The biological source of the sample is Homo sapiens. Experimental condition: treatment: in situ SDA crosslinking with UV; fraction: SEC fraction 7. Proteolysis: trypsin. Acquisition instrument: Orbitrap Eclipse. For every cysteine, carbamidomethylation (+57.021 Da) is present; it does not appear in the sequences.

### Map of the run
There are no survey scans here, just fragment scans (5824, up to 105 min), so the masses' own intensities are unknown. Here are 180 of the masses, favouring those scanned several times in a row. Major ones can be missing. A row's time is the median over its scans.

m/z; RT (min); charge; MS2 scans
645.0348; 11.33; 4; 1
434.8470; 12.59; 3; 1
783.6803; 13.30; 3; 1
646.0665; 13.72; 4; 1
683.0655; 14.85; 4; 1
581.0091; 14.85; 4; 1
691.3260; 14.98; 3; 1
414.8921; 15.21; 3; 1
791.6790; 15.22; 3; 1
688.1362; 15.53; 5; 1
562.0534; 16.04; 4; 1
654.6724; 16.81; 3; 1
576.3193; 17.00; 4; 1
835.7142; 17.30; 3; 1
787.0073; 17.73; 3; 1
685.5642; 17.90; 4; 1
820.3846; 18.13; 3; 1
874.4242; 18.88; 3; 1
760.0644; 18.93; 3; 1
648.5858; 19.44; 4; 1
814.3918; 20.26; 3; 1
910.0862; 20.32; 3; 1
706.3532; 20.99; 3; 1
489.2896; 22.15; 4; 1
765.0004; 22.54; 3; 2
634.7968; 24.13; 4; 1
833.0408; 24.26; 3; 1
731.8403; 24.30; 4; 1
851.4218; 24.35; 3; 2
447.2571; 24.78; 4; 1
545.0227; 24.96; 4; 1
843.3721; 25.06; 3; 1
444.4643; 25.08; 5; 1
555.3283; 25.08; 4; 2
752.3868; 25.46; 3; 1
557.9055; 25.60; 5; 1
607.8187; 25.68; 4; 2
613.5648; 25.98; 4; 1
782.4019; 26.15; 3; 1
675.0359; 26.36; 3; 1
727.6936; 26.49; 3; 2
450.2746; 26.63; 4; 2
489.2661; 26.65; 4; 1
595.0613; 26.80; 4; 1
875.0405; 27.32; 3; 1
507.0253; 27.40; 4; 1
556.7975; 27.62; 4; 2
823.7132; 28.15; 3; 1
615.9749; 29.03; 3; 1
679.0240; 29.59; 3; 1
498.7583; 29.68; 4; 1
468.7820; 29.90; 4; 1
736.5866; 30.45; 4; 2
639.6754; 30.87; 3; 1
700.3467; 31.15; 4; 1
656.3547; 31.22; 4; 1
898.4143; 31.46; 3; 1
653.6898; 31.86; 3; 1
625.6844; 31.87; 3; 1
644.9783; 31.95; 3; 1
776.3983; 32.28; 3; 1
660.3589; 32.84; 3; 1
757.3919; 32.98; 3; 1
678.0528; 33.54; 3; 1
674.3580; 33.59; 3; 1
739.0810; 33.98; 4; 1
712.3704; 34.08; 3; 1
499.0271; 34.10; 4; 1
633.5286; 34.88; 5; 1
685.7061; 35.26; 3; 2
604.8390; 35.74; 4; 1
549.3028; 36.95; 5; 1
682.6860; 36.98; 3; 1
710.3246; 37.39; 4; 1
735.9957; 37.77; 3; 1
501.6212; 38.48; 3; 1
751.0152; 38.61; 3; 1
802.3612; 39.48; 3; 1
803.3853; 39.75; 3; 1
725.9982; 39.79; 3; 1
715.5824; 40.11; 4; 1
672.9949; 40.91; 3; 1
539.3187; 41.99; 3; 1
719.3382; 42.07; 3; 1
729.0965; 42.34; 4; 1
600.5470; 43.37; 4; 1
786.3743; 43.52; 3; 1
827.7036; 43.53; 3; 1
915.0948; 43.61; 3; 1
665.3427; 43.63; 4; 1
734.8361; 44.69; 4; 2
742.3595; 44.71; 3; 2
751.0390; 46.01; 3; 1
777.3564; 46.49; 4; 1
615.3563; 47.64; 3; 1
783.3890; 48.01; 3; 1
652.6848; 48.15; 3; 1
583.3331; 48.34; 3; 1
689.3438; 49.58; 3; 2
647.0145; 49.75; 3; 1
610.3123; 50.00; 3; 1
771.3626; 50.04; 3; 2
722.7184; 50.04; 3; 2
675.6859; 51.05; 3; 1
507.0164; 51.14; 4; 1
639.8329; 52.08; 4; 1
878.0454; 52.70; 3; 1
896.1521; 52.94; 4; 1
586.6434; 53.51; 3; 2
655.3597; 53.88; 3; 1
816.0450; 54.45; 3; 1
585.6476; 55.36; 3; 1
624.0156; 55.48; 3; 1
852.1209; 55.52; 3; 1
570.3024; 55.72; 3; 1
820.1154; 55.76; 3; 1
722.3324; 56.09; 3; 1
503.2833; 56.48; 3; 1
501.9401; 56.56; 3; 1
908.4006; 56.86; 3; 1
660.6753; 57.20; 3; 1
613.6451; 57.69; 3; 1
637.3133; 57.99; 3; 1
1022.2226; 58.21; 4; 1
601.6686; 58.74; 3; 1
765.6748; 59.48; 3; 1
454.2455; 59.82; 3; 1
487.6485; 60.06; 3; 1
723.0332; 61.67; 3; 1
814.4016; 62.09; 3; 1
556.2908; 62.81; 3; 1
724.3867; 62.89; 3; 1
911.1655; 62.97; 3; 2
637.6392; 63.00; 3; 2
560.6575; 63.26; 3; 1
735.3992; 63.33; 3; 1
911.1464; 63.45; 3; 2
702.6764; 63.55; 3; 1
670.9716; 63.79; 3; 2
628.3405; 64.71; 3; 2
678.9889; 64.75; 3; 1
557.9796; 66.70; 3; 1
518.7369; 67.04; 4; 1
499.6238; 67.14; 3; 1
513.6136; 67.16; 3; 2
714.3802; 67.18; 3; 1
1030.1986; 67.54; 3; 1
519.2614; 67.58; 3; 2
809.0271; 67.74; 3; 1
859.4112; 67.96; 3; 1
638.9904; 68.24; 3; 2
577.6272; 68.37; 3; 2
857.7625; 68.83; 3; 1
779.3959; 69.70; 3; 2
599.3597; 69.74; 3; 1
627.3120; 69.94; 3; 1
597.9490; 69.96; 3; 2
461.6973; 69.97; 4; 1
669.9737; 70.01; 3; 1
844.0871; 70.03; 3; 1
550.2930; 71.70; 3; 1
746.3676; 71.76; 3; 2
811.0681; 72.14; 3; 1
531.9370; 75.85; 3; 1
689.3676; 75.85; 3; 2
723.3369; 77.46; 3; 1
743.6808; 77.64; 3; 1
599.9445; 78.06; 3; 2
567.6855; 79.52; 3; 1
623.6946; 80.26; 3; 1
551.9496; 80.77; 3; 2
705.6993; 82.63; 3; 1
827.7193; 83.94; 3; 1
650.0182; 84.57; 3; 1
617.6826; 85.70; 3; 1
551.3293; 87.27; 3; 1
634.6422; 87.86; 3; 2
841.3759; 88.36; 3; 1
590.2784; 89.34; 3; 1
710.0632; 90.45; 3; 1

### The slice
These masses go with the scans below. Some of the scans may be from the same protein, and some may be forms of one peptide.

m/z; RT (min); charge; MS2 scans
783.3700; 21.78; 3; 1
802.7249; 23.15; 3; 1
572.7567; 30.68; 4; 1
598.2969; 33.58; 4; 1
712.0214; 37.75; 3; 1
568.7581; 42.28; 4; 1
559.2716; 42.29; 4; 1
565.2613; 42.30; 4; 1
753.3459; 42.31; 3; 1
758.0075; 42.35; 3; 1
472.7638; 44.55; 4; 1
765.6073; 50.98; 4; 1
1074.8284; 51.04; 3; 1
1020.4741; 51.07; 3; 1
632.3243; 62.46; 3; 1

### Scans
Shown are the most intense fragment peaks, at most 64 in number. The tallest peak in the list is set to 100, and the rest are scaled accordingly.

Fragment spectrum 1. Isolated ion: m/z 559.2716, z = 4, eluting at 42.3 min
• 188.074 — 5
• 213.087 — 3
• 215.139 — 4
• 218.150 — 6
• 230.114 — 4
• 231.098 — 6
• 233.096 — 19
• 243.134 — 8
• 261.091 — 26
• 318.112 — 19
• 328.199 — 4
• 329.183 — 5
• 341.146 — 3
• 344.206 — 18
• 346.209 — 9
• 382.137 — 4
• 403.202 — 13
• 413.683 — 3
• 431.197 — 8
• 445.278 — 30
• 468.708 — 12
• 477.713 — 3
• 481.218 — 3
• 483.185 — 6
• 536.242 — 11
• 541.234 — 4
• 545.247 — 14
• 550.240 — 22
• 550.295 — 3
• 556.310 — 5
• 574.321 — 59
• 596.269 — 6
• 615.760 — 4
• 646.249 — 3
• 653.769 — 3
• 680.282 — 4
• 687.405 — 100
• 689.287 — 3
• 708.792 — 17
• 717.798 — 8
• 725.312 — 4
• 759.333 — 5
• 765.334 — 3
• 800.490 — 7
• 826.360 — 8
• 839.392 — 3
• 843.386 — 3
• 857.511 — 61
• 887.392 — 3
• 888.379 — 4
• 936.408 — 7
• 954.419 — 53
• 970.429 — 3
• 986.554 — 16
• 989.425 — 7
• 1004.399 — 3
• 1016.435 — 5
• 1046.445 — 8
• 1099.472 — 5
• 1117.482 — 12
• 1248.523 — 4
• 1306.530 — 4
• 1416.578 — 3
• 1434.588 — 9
Fragment annotation: 218.15: y2, 346.21: y3, 445.28: y4, 574.32: y5, 687.41: y6, 344.21: y6^2, 800.49: y7, 857.51: y8, 986.55: y9, 230.11: b3, 839.39: b8, 954.42: b9, 477.71: b9^2, 1117.48: b10, 1248.52: b11, 689.29: b12^2, 1434.59: b13, 717.80: b13^2, 328.20: y3-H2O, 329.18: y3-NH3, 556.31: y5-H2O, 550.30: y10-H2O^2, 341.15: b4-H2O, 936.41: b9-H2O, 468.71: b9-H2O^2, 1099.47: b10-H2O, 550.24: b10-H2O^2, 615.76: b11-H2O^2, 680.28: b12-H2O^2, 1416.58: b13-H2O, 708.79: b13-H2O^2, 765.33: b14-H2O^2, 213.09: internal TE-H2O, 215.14: internal LT, 231.10: internal TE, 233.10: internal ME-CO, 243.13: internal EL, 261.09: internal ME, 318.11: internal MEG, 382.14: internal HED, 431.20: internal MEGI, 483.19: internal THED
Suggested sequence: GATELTHEDYMEGILEVQAK [very high]

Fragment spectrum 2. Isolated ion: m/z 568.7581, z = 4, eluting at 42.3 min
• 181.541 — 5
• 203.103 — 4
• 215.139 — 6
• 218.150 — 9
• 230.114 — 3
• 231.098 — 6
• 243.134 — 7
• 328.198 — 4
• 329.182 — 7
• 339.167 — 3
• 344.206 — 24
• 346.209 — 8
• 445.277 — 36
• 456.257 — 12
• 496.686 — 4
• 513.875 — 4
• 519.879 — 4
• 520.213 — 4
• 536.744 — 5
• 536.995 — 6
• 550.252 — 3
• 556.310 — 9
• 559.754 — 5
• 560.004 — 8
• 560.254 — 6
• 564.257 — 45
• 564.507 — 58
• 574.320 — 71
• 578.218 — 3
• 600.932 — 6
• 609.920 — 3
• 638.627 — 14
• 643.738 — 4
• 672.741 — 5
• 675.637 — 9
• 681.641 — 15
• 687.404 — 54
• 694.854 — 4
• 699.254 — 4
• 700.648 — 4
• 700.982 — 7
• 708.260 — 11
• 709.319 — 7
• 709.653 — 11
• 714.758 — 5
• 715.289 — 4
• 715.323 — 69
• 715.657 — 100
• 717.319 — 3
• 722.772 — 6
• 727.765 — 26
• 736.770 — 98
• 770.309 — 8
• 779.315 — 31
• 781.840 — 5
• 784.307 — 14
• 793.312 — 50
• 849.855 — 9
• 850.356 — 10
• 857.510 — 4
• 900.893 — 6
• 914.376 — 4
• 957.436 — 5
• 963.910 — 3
Relative to scan 1, the neutral mass is about 37.95 Da heavier. Shared peaks include scan 1's b3, y2, y3, y4, y5, y6, y6^2 and y8. Shifted by that mass, divided by the ion's charge: that scan's b9^2 to 496.69, b12^2 to 708.26, b13^2 to 736.77.
Fragment annotation: 218.15: y2, 346.21: y3, 445.28: y4, 574.32: y5, 687.40: y6, 344.21: y6^2, 857.51: y8, 717.32: y12^2, 781.84: y13^2, 900.89: y15^2, 600.93: y15^3, 957.44: y16^2, 638.63: y16^3, 681.64: y17^3, 715.32: y18^3, 536.74: y18^4, 230.11: b3, 496.69: b9^2, 578.22: b10^2, 643.74: b11^2, 708.26: b12^2, 736.77: b13^2, 793.31: b14^2, 849.86: b15^2, 914.38: b16^2, 963.91: b17^2, 328.20: y3-H2O, 329.18: y3-NH3, 556.31: y5-H2O, 699.25: b12-H2O^2, 727.77: b13-H2O^2, 784.31: b14-H2O^2, 564.26: parent-H2O^4, 564.51: parent-NH3^4, 203.10: internal TE-CO, 215.14: internal LT, 231.10: internal TE, 243.13: internal EL, 537.00: y18^4 isotope, 715.66: y18^3 isotope, 850.36: b15^2 isotope
Suggested sequence: GATELTHEDYMEGILEVQAK with a calcium ion in place of two protons (+37.947 Da) (unlocalised) [high]

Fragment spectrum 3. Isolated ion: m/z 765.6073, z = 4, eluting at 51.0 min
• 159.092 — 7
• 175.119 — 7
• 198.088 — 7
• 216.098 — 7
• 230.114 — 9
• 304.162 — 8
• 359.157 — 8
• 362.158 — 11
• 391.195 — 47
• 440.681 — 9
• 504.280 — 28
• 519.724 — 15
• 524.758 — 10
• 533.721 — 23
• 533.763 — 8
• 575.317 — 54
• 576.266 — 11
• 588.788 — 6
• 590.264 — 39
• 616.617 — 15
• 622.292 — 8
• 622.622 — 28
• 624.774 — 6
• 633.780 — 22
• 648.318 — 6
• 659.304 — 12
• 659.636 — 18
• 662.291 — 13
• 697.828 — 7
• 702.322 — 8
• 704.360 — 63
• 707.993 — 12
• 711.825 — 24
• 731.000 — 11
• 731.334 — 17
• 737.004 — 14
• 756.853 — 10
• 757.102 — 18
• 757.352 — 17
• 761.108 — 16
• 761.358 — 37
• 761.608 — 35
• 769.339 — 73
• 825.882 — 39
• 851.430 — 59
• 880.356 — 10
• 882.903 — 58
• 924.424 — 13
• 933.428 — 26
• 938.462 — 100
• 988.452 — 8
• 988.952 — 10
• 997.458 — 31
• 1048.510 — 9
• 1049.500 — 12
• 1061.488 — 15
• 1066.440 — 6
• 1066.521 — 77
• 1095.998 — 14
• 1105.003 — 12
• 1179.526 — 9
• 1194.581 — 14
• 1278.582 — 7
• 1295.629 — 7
Fragment annotation: 175.12: y1, 304.16: y2, 391.20: y3, 504.28: y4, 575.32: y5, 704.36: y6, 851.43: y7, 938.46: y8, 1066.52: y9, 533.76: y9^2, 1194.58: y10, 1295.63: y11, 648.32: y11^2, 362.16: b3, 880.36: b8, 440.68: b8^2, 1066.44: b9, 533.72: b9^2, 1179.53: b10, 590.26: b10^2, 633.78: b11^2, 662.29: b12^2, 711.83: b13^2, 769.34: b14^2, 825.88: b15^2, 882.90: b16^2, 933.43: b17^2, 622.62: b17^3, 997.46: b18^2, 1061.49: b19^2, 707.99: b19^3, 1105.00: b20^2, 737.00: b20^3, 1278.58: b23^2, 1048.51: y9-H2O, 1049.50: y9-NH3, 524.76: y9-H2O^2, 588.79: y10-H2O^2, 624.77: b11-H2O^2, 924.42: b17-H2O^2, 988.45: b18-H2O^2, 988.95: b18-NH3^2, 1096.00: b20-H2O^2, 761.11: parent-H2O^4, 761.36: parent-NH3^4, 198.09: internal NT-H2O, 216.10: internal NT, 230.11: internal TQ, 359.16: internal SGVD, 159.09: imm(W), 761.61: parent-NH3^4 isotope
Suggested sequence: HSHPGFGCWLSGVDINTQQSFEALSER [very high]

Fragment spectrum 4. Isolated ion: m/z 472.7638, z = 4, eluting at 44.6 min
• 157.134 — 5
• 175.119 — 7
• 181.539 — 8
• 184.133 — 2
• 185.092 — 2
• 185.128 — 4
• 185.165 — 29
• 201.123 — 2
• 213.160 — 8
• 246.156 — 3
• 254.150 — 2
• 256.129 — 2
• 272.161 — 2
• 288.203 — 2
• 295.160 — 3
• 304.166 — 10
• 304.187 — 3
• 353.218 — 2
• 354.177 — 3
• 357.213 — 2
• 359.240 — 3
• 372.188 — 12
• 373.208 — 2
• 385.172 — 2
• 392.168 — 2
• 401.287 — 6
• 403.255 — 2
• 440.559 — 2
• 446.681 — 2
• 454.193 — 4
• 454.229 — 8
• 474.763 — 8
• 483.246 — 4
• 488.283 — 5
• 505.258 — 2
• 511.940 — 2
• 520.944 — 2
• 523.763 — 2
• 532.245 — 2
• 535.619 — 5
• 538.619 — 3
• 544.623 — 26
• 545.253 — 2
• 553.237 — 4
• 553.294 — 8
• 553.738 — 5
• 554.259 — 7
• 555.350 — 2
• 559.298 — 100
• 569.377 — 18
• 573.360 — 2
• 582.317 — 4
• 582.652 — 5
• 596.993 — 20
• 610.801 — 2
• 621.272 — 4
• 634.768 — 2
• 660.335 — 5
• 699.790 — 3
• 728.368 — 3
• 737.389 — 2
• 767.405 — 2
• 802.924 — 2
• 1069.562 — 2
Fragment annotation: 175.12: y1, 288.20: y2, 401.29: y3, 569.38: y5, 474.76: y8^2, 767.41: y13^2, 511.94: y13^3, 802.92: y14^2, 535.62: y14^3, 559.30: y15^3, 596.99: y16^3, 213.16: b2, 660.34: b12^2, 523.76: y9-NH3^2, 553.29: b6-NH3, 185.17: a2, 157.13: internal IA-CO, 185.13: internal IA, 357.21: internal IAAT
Suggested sequence: VIAATNRVDILDPALLR, carrying a calcium ion in place of two protons (+37.947 Da) at an undetermined site [high]

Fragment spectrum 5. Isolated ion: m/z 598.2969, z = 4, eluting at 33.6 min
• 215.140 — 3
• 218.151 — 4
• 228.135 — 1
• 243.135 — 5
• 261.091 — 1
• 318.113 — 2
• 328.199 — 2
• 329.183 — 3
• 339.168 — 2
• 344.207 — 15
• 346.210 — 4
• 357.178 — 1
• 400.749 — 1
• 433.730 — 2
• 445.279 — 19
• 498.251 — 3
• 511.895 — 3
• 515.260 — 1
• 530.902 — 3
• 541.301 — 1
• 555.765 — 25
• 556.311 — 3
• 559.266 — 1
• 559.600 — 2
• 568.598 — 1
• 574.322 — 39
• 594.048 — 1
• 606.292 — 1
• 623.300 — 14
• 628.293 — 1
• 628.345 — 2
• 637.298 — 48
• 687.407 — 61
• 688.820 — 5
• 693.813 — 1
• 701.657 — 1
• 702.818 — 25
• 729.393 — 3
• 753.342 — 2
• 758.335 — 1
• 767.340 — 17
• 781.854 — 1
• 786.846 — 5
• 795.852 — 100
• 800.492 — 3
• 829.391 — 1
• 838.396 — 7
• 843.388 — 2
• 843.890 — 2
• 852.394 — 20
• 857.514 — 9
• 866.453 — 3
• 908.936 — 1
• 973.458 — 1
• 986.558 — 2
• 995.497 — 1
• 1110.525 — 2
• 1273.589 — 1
Against scan 1, this peptide measures about 156.10 Da heavier. Recurring here: that scan's y3, y4, y5, y6, y6^2, y7, y8 and y9. Shifted by that mass, divided by the ion's charge: scan 1's b8 to 995.50 (b9 here), b9 to 1110.53 (b10 here), b9^2 to 555.77 (b10^2 here), b10 to 1273.59 (b11 here), b12^2 to 767.34 (b13^2 here).
Fragment annotation: 218.15: y2, 346.21: y3, 445.28: y4, 574.32: y5, 687.41: y6, 344.21: y6^2, 800.49: y7, 400.75: y7^2, 857.51: y8, 986.56: y9, 515.26: b5, 628.35: b6, 729.39: b7, 866.45: b8, 433.73: b8^2, 995.50: b9, 498.25: b9^2, 1110.53: b10, 555.77: b10^2, 1273.59: b11, 637.30: b11^2, 702.82: b12^2, 767.34: b13^2, 511.90: b13^3, 795.85: b14^2, 530.90: b14^3, 852.39: b15^2, 568.60: b15^3, 908.94: b16^2, 606.29: b16^3, 973.46: b17^2, 328.20: y3-H2O, 329.18: y3-NH3, 556.31: y5-H2O, 628.29: b11-H2O^2, 693.81: b12-H2O^2, 758.34: b13-H2O^2, 786.85: b14-H2O^2, 843.39: b15-H2O^2, 594.05: parent-NH3^4, 215.14: internal LT, 228.14: internal VQ, 243.14: internal EL, 261.09: internal ME, 318.11: internal MEG, 339.17: internal EVQ-H2O, 357.18: internal EVQ, 843.89: b15-H2O^2 isotope
Suggested sequence: RGATELTHEDYMEGILEVQAK [very high]

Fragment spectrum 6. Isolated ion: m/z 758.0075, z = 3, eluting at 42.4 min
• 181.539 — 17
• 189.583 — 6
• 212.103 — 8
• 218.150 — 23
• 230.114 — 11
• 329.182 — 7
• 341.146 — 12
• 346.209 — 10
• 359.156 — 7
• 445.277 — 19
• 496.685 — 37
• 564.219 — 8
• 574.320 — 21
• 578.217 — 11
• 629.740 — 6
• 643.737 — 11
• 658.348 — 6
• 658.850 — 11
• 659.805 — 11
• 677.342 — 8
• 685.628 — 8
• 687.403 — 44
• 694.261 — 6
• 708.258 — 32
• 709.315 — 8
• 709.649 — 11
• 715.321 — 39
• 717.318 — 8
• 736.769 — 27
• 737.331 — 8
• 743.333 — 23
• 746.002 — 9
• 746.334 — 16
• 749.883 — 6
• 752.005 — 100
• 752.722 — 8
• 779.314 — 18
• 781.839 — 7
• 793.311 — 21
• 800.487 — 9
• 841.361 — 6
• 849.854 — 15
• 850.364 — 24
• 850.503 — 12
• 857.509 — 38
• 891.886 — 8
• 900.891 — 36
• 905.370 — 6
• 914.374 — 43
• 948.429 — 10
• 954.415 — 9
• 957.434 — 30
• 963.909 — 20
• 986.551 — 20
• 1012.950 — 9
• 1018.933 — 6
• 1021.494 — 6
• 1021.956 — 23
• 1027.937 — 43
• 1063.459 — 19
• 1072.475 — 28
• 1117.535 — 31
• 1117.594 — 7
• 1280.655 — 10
Same neutral mass as scan 2, at another charge and at about the same time. Recurring here: scan 2's y5, y6, y8, y12^2, y13^2, y15^2, y16^2 and y18^3.
Fragment annotation: 218.15: y2, 346.21: y3, 445.28: y4, 574.32: y5, 687.40: y6, 800.49: y7, 857.51: y8, 986.55: y9, 1117.59: y10, 1280.66: y11, 717.32: y12^2, 781.84: y13^2, 850.36: y14^2, 900.89: y15^2, 957.43: y16^2, 1021.96: y17^2, 1072.48: y18^2, 715.32: y18^3, 230.11: b3, 359.16: b4, 496.69: b9^2, 578.22: b10^2, 643.74: b11^2, 708.26: b12^2, 736.77: b13^2, 793.31: b14^2, 849.85: b15^2, 914.37: b16^2, 963.91: b17^2, 1027.94: b18^2, 1063.46: b19^2, 329.18: y3-NH3, 841.36: y14-H2O^2, 891.89: y15-H2O^2, 948.43: y16-H2O^2, 1012.95: y17-H2O^2, 212.10: b3-H2O, 341.15: b4-H2O, 905.37: b16-H2O^2, 1018.93: b18-H2O^2, 752.01: parent-H2O^3
Suggested sequence: GATELTHEDYMEGILEVQAK plus a calcium ion in place of two protons (+37.947 Da), site not determined [high]

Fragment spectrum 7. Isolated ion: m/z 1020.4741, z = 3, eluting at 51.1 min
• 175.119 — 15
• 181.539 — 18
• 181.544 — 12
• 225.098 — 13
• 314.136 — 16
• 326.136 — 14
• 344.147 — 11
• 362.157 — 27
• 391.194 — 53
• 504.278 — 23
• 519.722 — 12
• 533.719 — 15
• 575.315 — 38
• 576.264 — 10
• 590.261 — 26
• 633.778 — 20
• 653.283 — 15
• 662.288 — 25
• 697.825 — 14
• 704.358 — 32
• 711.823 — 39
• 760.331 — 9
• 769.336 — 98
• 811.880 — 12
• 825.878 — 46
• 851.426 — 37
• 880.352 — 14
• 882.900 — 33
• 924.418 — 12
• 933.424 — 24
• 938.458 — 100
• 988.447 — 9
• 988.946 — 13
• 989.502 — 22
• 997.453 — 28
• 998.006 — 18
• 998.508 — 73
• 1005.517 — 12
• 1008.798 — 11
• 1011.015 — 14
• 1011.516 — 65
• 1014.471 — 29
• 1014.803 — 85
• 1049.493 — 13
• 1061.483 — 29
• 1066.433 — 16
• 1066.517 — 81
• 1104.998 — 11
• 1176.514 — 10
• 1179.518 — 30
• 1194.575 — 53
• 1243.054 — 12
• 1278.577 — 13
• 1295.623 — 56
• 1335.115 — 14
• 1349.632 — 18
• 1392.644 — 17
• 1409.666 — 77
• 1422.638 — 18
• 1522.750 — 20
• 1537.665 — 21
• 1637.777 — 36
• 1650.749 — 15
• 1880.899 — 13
The same neutral mass as scan 3, at another charge and at about the same time. The peaks in common include that scan's y4, y5, y6, y7, y8, y9, y10 and y11.
Fragment annotation: 175.12: y1, 391.19: y3, 504.28: y4, 575.32: y5, 704.36: y6, 851.43: y7, 938.46: y8, 1066.52: y9, 1194.58: y10, 1295.62: y11, 1409.67: y12, 1522.75: y13, 1637.78: y14, 1880.90: y17, 1349.63: y24^2, 225.10: b2, 362.16: b3, 880.35: b8, 1066.43: b9, 533.72: b9^2, 1179.52: b10, 590.26: b10^2, 633.78: b11^2, 662.29: b12^2, 1422.64: b13, 711.82: b13^2, 1537.67: b14, 769.34: b14^2, 1650.75: b15, 825.88: b15^2, 882.90: b16^2, 933.42: b17^2, 997.45: b18^2, 1061.48: b19^2, 1105.00: b20^2, 1243.05: b22^2, 1278.58: b23^2, 1335.12: b24^2, 1049.49: y9-NH3, 1392.64: y12-NH3, 344.15: b3-H2O, 653.28: b12-H2O^2, 760.33: b14-H2O^2, 924.42: b17-H2O^2, 988.45: b18-H2O^2, 988.95: b18-NH3^2, 1014.47: parent-H2O^3, 1014.80: parent-NH3^3
Suggested sequence: HSHPGFGCWLSGVDINTQQSFEALSER [very high]

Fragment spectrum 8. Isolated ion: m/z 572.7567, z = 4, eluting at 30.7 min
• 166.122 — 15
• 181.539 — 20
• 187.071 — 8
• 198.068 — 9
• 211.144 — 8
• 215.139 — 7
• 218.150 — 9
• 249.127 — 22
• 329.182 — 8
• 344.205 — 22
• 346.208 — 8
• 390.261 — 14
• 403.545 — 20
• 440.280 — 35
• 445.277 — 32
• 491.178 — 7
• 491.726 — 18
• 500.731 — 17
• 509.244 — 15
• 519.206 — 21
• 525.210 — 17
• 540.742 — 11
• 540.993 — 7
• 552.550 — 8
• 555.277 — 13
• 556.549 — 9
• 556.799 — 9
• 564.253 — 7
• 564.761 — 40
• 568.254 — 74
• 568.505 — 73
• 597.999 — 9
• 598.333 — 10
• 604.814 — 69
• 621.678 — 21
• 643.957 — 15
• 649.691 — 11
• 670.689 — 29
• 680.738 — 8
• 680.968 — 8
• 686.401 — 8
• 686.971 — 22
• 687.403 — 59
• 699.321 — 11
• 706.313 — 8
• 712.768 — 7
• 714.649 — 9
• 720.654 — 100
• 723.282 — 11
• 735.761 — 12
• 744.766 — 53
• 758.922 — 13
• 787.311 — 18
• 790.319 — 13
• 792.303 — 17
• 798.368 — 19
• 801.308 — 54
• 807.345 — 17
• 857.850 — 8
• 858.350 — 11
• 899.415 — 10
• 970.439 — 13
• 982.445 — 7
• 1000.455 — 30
Relative to scan 2, this peptide measures about 15.99 Da heavier. Shared peaks include that scan's y2, y3, y4, y6 and y6^2. Moved by the same mass, divided by the ion's charge: that scan's b13^2 to 744.77, b14^2 to 801.31, b15^2 to 857.85, y16^3 to 643.96, y17^3 to 686.97.
Fragment annotation: 218.15: y2, 346.21: y3, 445.28: y4, 687.40: y6, 344.21: y6^2, 643.96: y16^3, 686.97: y17^3, 720.65: y18^3, 540.74: y18^4, 744.77: b13^2, 801.31: b14^2, 857.85: b15^2, 329.18: y3-NH3, 555.28: b6-H2O, 735.76: b13-H2O^2, 792.30: b14-H2O^2, 568.25: parent-H2O^4, 568.51: parent-NH3^4, 187.07: internal EG, 215.14: internal LT, 540.99: y18^4 isotope, 858.35: b15^2 isotope
Suggested sequence: GATELTHEDYM[Oxidation]EGILEVQAK plus a calcium ion in place of two protons (+37.947 Da), site not determined [high]

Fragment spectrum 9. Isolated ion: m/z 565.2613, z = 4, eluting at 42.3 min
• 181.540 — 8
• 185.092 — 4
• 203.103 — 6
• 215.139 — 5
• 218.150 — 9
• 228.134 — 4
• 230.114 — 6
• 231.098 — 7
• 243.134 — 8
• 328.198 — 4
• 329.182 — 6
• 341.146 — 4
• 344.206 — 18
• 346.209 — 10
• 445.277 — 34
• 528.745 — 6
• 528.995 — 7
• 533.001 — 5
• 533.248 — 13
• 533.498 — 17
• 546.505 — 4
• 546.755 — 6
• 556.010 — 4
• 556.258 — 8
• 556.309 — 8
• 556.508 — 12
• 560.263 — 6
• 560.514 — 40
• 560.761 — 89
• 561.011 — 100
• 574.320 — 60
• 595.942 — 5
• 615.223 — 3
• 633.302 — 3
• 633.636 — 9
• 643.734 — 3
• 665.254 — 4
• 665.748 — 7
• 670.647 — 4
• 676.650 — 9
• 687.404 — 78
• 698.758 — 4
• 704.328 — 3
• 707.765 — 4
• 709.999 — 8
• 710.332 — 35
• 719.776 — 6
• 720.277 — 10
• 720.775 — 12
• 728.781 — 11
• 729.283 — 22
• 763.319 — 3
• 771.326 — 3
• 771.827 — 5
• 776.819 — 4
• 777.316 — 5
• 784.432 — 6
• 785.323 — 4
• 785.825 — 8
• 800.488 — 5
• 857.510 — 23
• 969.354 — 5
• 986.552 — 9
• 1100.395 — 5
Compared with scan 1, this peptide measures about 23.96 Da heavier. Recurring here: that scan's y3, y4, y5, y6, y6^2, y7, y8 and y9.
Fragment annotation: 218.15: y2, 346.21: y3, 445.28: y4, 574.32: y5, 687.40: y6, 344.21: y6^2, 800.49: y7, 857.51: y8, 986.55: y9, 533.25: y18^4, 230.11: b3, 328.20: y3-H2O, 329.18: y3-NH3, 556.31: y5-H2O, 341.15: b4-H2O, 720.78: b13-H2O^2, 777.32: b14-H2O^2, 560.76: parent-H2O^4, 561.01: parent-NH3^4, 203.10: internal TE-CO, 215.14: internal LT, 228.13: internal VQ, 231.10: internal TE, 243.13: internal EL, 533.50: y18^4 isotope
Suggested sequence: GATELTHEDYMEGILEVQAK and an aluminium ion in place of three protons (+23.958 Da), position not fixed by the fragments [high]

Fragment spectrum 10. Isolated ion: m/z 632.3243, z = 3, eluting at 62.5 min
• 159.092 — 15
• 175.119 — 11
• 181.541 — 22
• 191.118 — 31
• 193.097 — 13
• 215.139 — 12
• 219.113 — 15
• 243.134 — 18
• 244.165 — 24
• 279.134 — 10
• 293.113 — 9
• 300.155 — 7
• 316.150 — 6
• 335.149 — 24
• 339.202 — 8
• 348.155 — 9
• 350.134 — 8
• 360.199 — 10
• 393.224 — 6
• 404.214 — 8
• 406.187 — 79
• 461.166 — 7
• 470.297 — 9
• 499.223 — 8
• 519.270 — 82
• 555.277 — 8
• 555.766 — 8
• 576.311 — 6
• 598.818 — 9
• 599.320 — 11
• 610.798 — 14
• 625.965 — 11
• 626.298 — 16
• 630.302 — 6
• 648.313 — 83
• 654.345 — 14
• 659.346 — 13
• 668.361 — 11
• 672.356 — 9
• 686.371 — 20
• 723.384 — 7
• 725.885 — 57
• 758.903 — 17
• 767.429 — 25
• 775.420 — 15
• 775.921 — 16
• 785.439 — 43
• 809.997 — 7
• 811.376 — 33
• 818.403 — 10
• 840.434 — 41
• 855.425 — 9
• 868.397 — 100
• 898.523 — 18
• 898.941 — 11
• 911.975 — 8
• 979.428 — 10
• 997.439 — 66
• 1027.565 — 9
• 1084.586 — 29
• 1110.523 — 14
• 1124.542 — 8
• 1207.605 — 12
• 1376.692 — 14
Fragment annotation: 175.12: y1, 335.15: y2, 406.19: y3, 519.27: y4, 648.31: y5, 811.38: y6, 868.40: y7, 997.44: y8, 499.22: y8^2, 1110.52: y9, 555.77: y9^2, 470.30: b5, 686.37: b7, 785.44: b8, 898.52: b9, 1027.57: b10, 1084.59: b11, 1376.69: b13, 630.30: y5-H2O, 316.15: y5-NH3^2, 979.43: y8-H2O, 668.36: b7-H2O, 767.43: b8-H2O, 215.14: internal IE-CO, 243.13: internal IE, 293.11: internal YE, 300.16: internal IEG, 350.13: internal EGY
Suggested sequence: IGLSVSEVIEGYEIACR [very high]

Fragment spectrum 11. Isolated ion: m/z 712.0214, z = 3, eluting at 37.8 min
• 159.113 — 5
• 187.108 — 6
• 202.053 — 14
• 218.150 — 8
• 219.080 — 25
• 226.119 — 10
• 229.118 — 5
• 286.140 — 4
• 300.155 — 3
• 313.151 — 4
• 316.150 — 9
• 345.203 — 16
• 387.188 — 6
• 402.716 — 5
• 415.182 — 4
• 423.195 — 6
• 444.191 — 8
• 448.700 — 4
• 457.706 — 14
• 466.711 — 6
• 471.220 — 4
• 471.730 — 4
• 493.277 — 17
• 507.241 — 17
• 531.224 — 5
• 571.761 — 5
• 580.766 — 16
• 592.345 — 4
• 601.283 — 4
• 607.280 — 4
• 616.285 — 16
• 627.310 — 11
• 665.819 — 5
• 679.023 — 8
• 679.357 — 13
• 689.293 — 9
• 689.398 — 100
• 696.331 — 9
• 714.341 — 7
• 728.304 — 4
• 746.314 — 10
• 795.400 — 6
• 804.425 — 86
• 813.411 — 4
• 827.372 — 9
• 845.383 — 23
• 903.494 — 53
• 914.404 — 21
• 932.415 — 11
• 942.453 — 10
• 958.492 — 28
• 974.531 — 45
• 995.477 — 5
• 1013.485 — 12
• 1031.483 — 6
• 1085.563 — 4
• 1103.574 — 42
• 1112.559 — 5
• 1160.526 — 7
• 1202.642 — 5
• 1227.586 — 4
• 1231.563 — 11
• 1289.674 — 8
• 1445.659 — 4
Fragment annotation: 218.15: y2, 493.28: y4, 592.35: y5, 689.40: y6, 345.20: y6^2, 804.43: y7, 402.72: y7^2, 903.49: y8, 974.53: y9, 1103.57: y10, 1202.64: y11, 1289.67: y12, 958.49: y19^2, 219.08: b2, 444.19: b4, 531.22: b5, 689.29: b7, 746.31: b8, 845.38: b9, 932.42: b10, 1031.48: b11, 1160.53: b12, 1231.56: b13, 1445.66: b15, 1085.56: y10-H2O, 728.30: b8-H2O, 827.37: b9-H2O, 914.40: b10-H2O, 159.11: internal VS-CO, 187.11: internal VS, 226.12: internal PQ, 229.12: internal VE, 286.14: internal AVD, 300.16: internal VEA, 313.15: internal PQS, 316.15: internal SVE, 387.19: internal SVEA, 415.18: internal EAVD, 471.22: internal PQSGT
Suggested sequence: AM[Oxidation]PQSGTGVSVEAVDPVFQAK [very high]

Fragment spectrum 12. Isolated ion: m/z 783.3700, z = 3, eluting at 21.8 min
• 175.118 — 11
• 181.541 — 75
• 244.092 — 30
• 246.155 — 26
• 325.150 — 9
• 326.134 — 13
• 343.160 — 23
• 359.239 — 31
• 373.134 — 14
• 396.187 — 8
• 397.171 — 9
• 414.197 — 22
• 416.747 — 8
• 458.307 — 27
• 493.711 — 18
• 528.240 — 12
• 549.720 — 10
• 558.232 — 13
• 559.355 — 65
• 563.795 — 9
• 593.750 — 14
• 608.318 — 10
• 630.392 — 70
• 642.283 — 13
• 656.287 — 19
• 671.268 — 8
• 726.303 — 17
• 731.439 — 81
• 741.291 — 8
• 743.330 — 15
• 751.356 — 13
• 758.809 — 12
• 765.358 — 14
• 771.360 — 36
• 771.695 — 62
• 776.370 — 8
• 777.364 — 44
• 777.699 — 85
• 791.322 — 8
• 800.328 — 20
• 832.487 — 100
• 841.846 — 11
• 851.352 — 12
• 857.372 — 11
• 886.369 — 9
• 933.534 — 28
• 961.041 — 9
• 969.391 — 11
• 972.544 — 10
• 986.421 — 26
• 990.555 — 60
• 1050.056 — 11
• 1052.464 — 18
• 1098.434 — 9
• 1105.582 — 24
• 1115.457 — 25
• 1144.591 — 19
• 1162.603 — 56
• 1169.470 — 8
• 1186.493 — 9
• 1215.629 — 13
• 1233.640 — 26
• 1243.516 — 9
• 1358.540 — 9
Fragment annotation: 175.12: y1, 246.16: y2, 359.24: y3, 458.31: y4, 559.36: y5, 630.39: y6, 731.44: y7, 832.49: y8, 416.75: y8^2, 933.53: y9, 990.56: y10, 1105.58: y11, 1162.60: y12, 1233.64: y13, 244.09: b2, 343.16: b3, 414.20: b4, 528.24: b5, 642.28: b6, 743.33: b7, 857.37: b8, 986.42: b9, 1115.46: b10, 1186.49: b11, 1243.52: b12, 1358.54: b13, 972.54: y10-H2O, 1144.59: y12-H2O, 1215.63: y13-H2O, 608.32: y13-H2O^2, 325.15: b3-H2O, 326.13: b3-NH3, 396.19: b4-H2O, 397.17: b4-NH3, 726.30: b7-NH3, 969.39: b9-NH3, 1098.43: b10-NH3, 1169.47: b11-NH3, 777.36: parent-H2O^3, 777.70: parent-NH3^3, 373.13: internal NEE
Suggested sequence: QDVANNTNEEAGDGTTTATVLAR [very high]

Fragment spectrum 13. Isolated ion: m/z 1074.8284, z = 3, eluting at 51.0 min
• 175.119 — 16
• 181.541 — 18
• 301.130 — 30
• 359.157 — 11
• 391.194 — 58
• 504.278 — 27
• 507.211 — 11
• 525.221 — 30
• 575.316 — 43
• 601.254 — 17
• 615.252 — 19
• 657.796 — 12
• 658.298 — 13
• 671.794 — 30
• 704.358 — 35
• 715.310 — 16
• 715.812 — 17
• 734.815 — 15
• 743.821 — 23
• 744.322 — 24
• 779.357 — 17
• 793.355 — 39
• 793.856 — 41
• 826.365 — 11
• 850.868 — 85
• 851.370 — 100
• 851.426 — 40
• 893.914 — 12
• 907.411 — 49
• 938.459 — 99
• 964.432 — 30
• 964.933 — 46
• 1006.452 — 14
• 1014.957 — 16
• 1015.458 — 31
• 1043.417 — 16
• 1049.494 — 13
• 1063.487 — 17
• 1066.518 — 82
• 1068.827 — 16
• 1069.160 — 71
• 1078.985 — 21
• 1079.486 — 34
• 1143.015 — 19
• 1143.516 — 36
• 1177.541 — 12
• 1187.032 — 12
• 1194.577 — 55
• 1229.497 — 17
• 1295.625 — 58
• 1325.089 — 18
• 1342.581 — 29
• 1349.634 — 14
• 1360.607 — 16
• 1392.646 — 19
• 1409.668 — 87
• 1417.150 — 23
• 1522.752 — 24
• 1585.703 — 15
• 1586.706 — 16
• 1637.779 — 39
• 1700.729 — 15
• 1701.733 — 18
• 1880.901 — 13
Against scan 7, this peptide measures about 163.06 Da heavier. Shared peaks include that scan's y9, y10, y11, y12, y13, y14, y17 and y24^2. Moved by the same mass, divided by the ion's charge: scan 7's b3 to 525.22 (b4 here), b8 to 1043.42 (b9 here), b9 to 1229.50 (b10 here), b9^2 to 615.25 (b10^2 here), b10 to 1342.58 (b11 here).
Fragment annotation: 175.12: y1, 391.19: y3, 504.28: y4, 575.32: y5, 704.36: y6, 851.43: y7, 938.46: y8, 1066.52: y9, 1194.58: y10, 1295.63: y11, 1409.67: y12, 1522.75: y13, 1637.78: y14, 1880.90: y17, 1349.63: y24^2, 301.13: b2, 525.22: b4, 826.37: b7, 1043.42: b9, 1229.50: b10, 615.25: b10^2, 1342.58: b11, 671.79: b11^2, 715.31: b12^2, 743.82: b13^2, 1585.70: b14, 793.36: b14^2, 1700.73: b15, 850.87: b15^2, 907.41: b16^2, 964.43: b17^2, 1014.96: b18^2, 1078.99: b19^2, 1143.02: b20^2, 1049.49: y9-NH3, 1177.54: y10-NH3, 1392.65: y12-NH3, 507.21: b4-H2O, 734.82: b13-H2O^2, 1006.45: b18-NH3^2, 1068.83: parent-H2O^3, 1069.16: parent-NH3^3, 359.16: internal SGVD, 715.81: b12^2 isotope, 744.32: b13^2 isotope, 793.86: b14^2 isotope, 851.37: b15^2 isotope, 964.93: b17^2 isotope, 1015.46: b18^2 isotope, 1079.49: b19^2 isotope, 1143.52: b20^2 isotope, 1586.71: b14 isotope, 1701.73: b15 isotope
Suggested sequence: YHSHPGFGCWLSGVDINTQQSFEALSER [very high]

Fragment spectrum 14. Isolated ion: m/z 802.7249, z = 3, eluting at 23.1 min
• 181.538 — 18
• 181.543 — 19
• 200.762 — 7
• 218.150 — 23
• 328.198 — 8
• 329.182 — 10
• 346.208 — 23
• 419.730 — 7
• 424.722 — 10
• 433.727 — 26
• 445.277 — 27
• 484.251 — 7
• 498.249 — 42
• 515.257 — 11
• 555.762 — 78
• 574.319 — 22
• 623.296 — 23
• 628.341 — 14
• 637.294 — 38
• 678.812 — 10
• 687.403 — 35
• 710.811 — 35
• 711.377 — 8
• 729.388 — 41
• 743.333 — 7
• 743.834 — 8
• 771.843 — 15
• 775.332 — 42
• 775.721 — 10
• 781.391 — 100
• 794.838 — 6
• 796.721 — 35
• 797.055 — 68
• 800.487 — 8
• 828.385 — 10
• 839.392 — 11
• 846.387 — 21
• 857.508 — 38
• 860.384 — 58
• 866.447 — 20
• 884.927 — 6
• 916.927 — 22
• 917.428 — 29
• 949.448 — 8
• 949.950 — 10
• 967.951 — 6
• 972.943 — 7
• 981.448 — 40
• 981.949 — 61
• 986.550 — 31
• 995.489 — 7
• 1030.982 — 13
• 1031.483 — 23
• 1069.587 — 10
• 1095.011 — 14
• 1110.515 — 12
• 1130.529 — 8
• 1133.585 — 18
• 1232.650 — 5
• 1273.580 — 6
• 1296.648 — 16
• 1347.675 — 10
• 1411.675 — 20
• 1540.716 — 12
Relative to scan 5, this peptide measures about 15.99 Da heavier. Recurring here: scan 5's y2, y3, y4, y5, y6, y7, y8 and y9. Moved by the same mass, divided by the ion's charge: that scan's b12^2 to 710.81, b13^2 to 775.33, b15^2 to 860.38, b16^2 to 916.93, b17^2 to 981.45.
Fragment annotation: 218.15: y2, 346.21: y3, 445.28: y4, 574.32: y5, 687.40: y6, 800.49: y7, 857.51: y8, 986.55: y9, 1133.59: y10, 1296.65: y11, 1411.68: y12, 1540.72: y13, 839.39: y14^2, 515.26: b5, 628.34: b6, 729.39: b7, 866.45: b8, 433.73: b8^2, 995.49: b9, 498.25: b9^2, 1110.52: b10, 555.76: b10^2, 1273.58: b11, 637.29: b11^2, 710.81: b12^2, 775.33: b13^2, 860.38: b15^2, 916.93: b16^2, 981.45: b17^2, 1030.98: b18^2, 1095.01: b19^2, 1130.53: b20^2, 328.20: y3-H2O, 329.18: y3-NH3, 1069.59: y10-CH4SO, 1232.65: y11-CH4SO, 1347.68: y12-CH4SO, 711.38: b7-H2O, 424.72: b8-H2O^2, 794.84: b14-H2O^2, 972.94: b17-NH3^2, 781.39: parent-CH4SO^3, 796.72: parent-H2O^3, 797.06: parent-NH3^3, 917.43: b16^2 isotope, 981.95: b17^2 isotope, 1031.48: b18^2 isotope
Suggested sequence: RGATELTHEDYM[Oxidation]EGILEVQAK [very high]

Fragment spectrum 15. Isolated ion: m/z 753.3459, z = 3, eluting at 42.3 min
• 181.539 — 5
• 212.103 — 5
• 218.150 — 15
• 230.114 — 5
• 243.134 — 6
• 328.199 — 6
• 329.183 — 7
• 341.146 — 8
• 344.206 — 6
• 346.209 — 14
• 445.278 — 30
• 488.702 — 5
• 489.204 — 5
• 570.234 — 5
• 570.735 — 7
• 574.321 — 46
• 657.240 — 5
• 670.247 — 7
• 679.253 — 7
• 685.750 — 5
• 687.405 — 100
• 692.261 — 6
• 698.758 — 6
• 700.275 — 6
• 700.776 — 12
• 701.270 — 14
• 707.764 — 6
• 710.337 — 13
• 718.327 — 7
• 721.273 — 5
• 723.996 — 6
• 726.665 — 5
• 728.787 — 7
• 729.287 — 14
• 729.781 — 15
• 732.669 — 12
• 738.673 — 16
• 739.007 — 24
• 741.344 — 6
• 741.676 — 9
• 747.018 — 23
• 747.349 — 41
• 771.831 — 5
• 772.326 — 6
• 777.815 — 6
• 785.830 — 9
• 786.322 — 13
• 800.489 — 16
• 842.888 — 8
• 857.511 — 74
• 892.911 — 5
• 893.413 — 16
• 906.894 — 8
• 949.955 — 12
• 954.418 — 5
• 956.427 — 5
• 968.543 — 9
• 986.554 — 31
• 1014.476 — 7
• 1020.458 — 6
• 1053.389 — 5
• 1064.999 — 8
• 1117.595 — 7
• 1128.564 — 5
The same neutral mass as scan 9, in a different charge state and at about the same time. Shared peaks include scan 9's y3, y4, y5, y6, y6^2, y7, y8 and y9.
Fragment annotation: 218.15: y2, 346.21: y3, 445.28: y4, 574.32: y5, 687.41: y6, 344.21: y6^2, 800.49: y7, 857.51: y8, 986.55: y9, 1117.60: y10, 230.11: b3, 701.27: b12^2, 729.78: b13^2, 786.32: b14^2, 328.20: y3-H2O, 329.18: y3-NH3, 968.54: y9-H2O, 212.10: b3-H2O, 341.15: b4-H2O, 692.26: b12-H2O^2, 747.35: parent-H2O^3, 243.13: internal EL
Suggested sequence: GATELTHEDYMEGILEVQAK, carrying an aluminium ion in place of three protons (+23.958 Da) at an undetermined site [high]

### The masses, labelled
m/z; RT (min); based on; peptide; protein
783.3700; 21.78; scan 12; QDVANNTNEEAGDGTTTATVLAR; HSPD1
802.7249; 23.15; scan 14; RGATELTHEDYM[Oxidation]EGILEVQAK; PSMC3
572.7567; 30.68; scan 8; GATELTHEDYM[Oxidation]EGILEVQAK + a calcium ion in place of two protons (+37.947 Da) (site open); PSMC3
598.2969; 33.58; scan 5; RGATELTHEDYMEGILEVQAK; PSMC3
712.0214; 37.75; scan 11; AM[Oxidation]PQSGTGVSVEAVDPVFQAK; PSMD14
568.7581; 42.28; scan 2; GATELTHEDYMEGILEVQAK with a calcium ion in place of two protons (+37.947 Da) (unlocalised); PSMC3
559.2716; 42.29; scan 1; GATELTHEDYMEGILEVQAK; PSMC3
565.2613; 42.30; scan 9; GATELTHEDYMEGILEVQAK and an aluminium ion in place of three protons (+23.958 Da), position not fixed by the fragments; PSMC3
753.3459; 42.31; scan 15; GATELTHEDYMEGILEVQAK, carrying an aluminium ion in place of three protons (+23.958 Da) at an undetermined site; PSMC3
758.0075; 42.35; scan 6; GATELTHEDYMEGILEVQAK plus a calcium ion in place of two protons (+37.947 Da), site not determined; PSMC3
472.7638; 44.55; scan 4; VIAATNRVDILDPALLR with a calcium ion in place of two protons (+37.947 Da) (unlocalised); PSMC3
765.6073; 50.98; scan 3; HSHPGFGCWLSGVDINTQQSFEALSER; PSMD14
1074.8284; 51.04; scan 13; YHSHPGFGCWLSGVDINTQQSFEALSER; PSMD14
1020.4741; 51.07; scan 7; HSHPGFGCWLSGVDINTQQSFEALSER; PSMD14
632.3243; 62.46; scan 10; IGLSVSEVIEGYEIACR; CCT8

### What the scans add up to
- Scans 1, 2, 4, 5, 6, 8, 9, 14 and 15: 3 peptides of 26S proteasome regulatory subunit 6A (PSMC3, P17980). These scans cover residues 328-344 and 410-430 of its 439 residues.
- Scans 3, 7, 11 and 13: 3 peptides of 26S proteasome non-ATPase regulatory subunit 14 (PSMD14, O00487). These scans cover residues 74-94 and 112-139 of its 310 residues.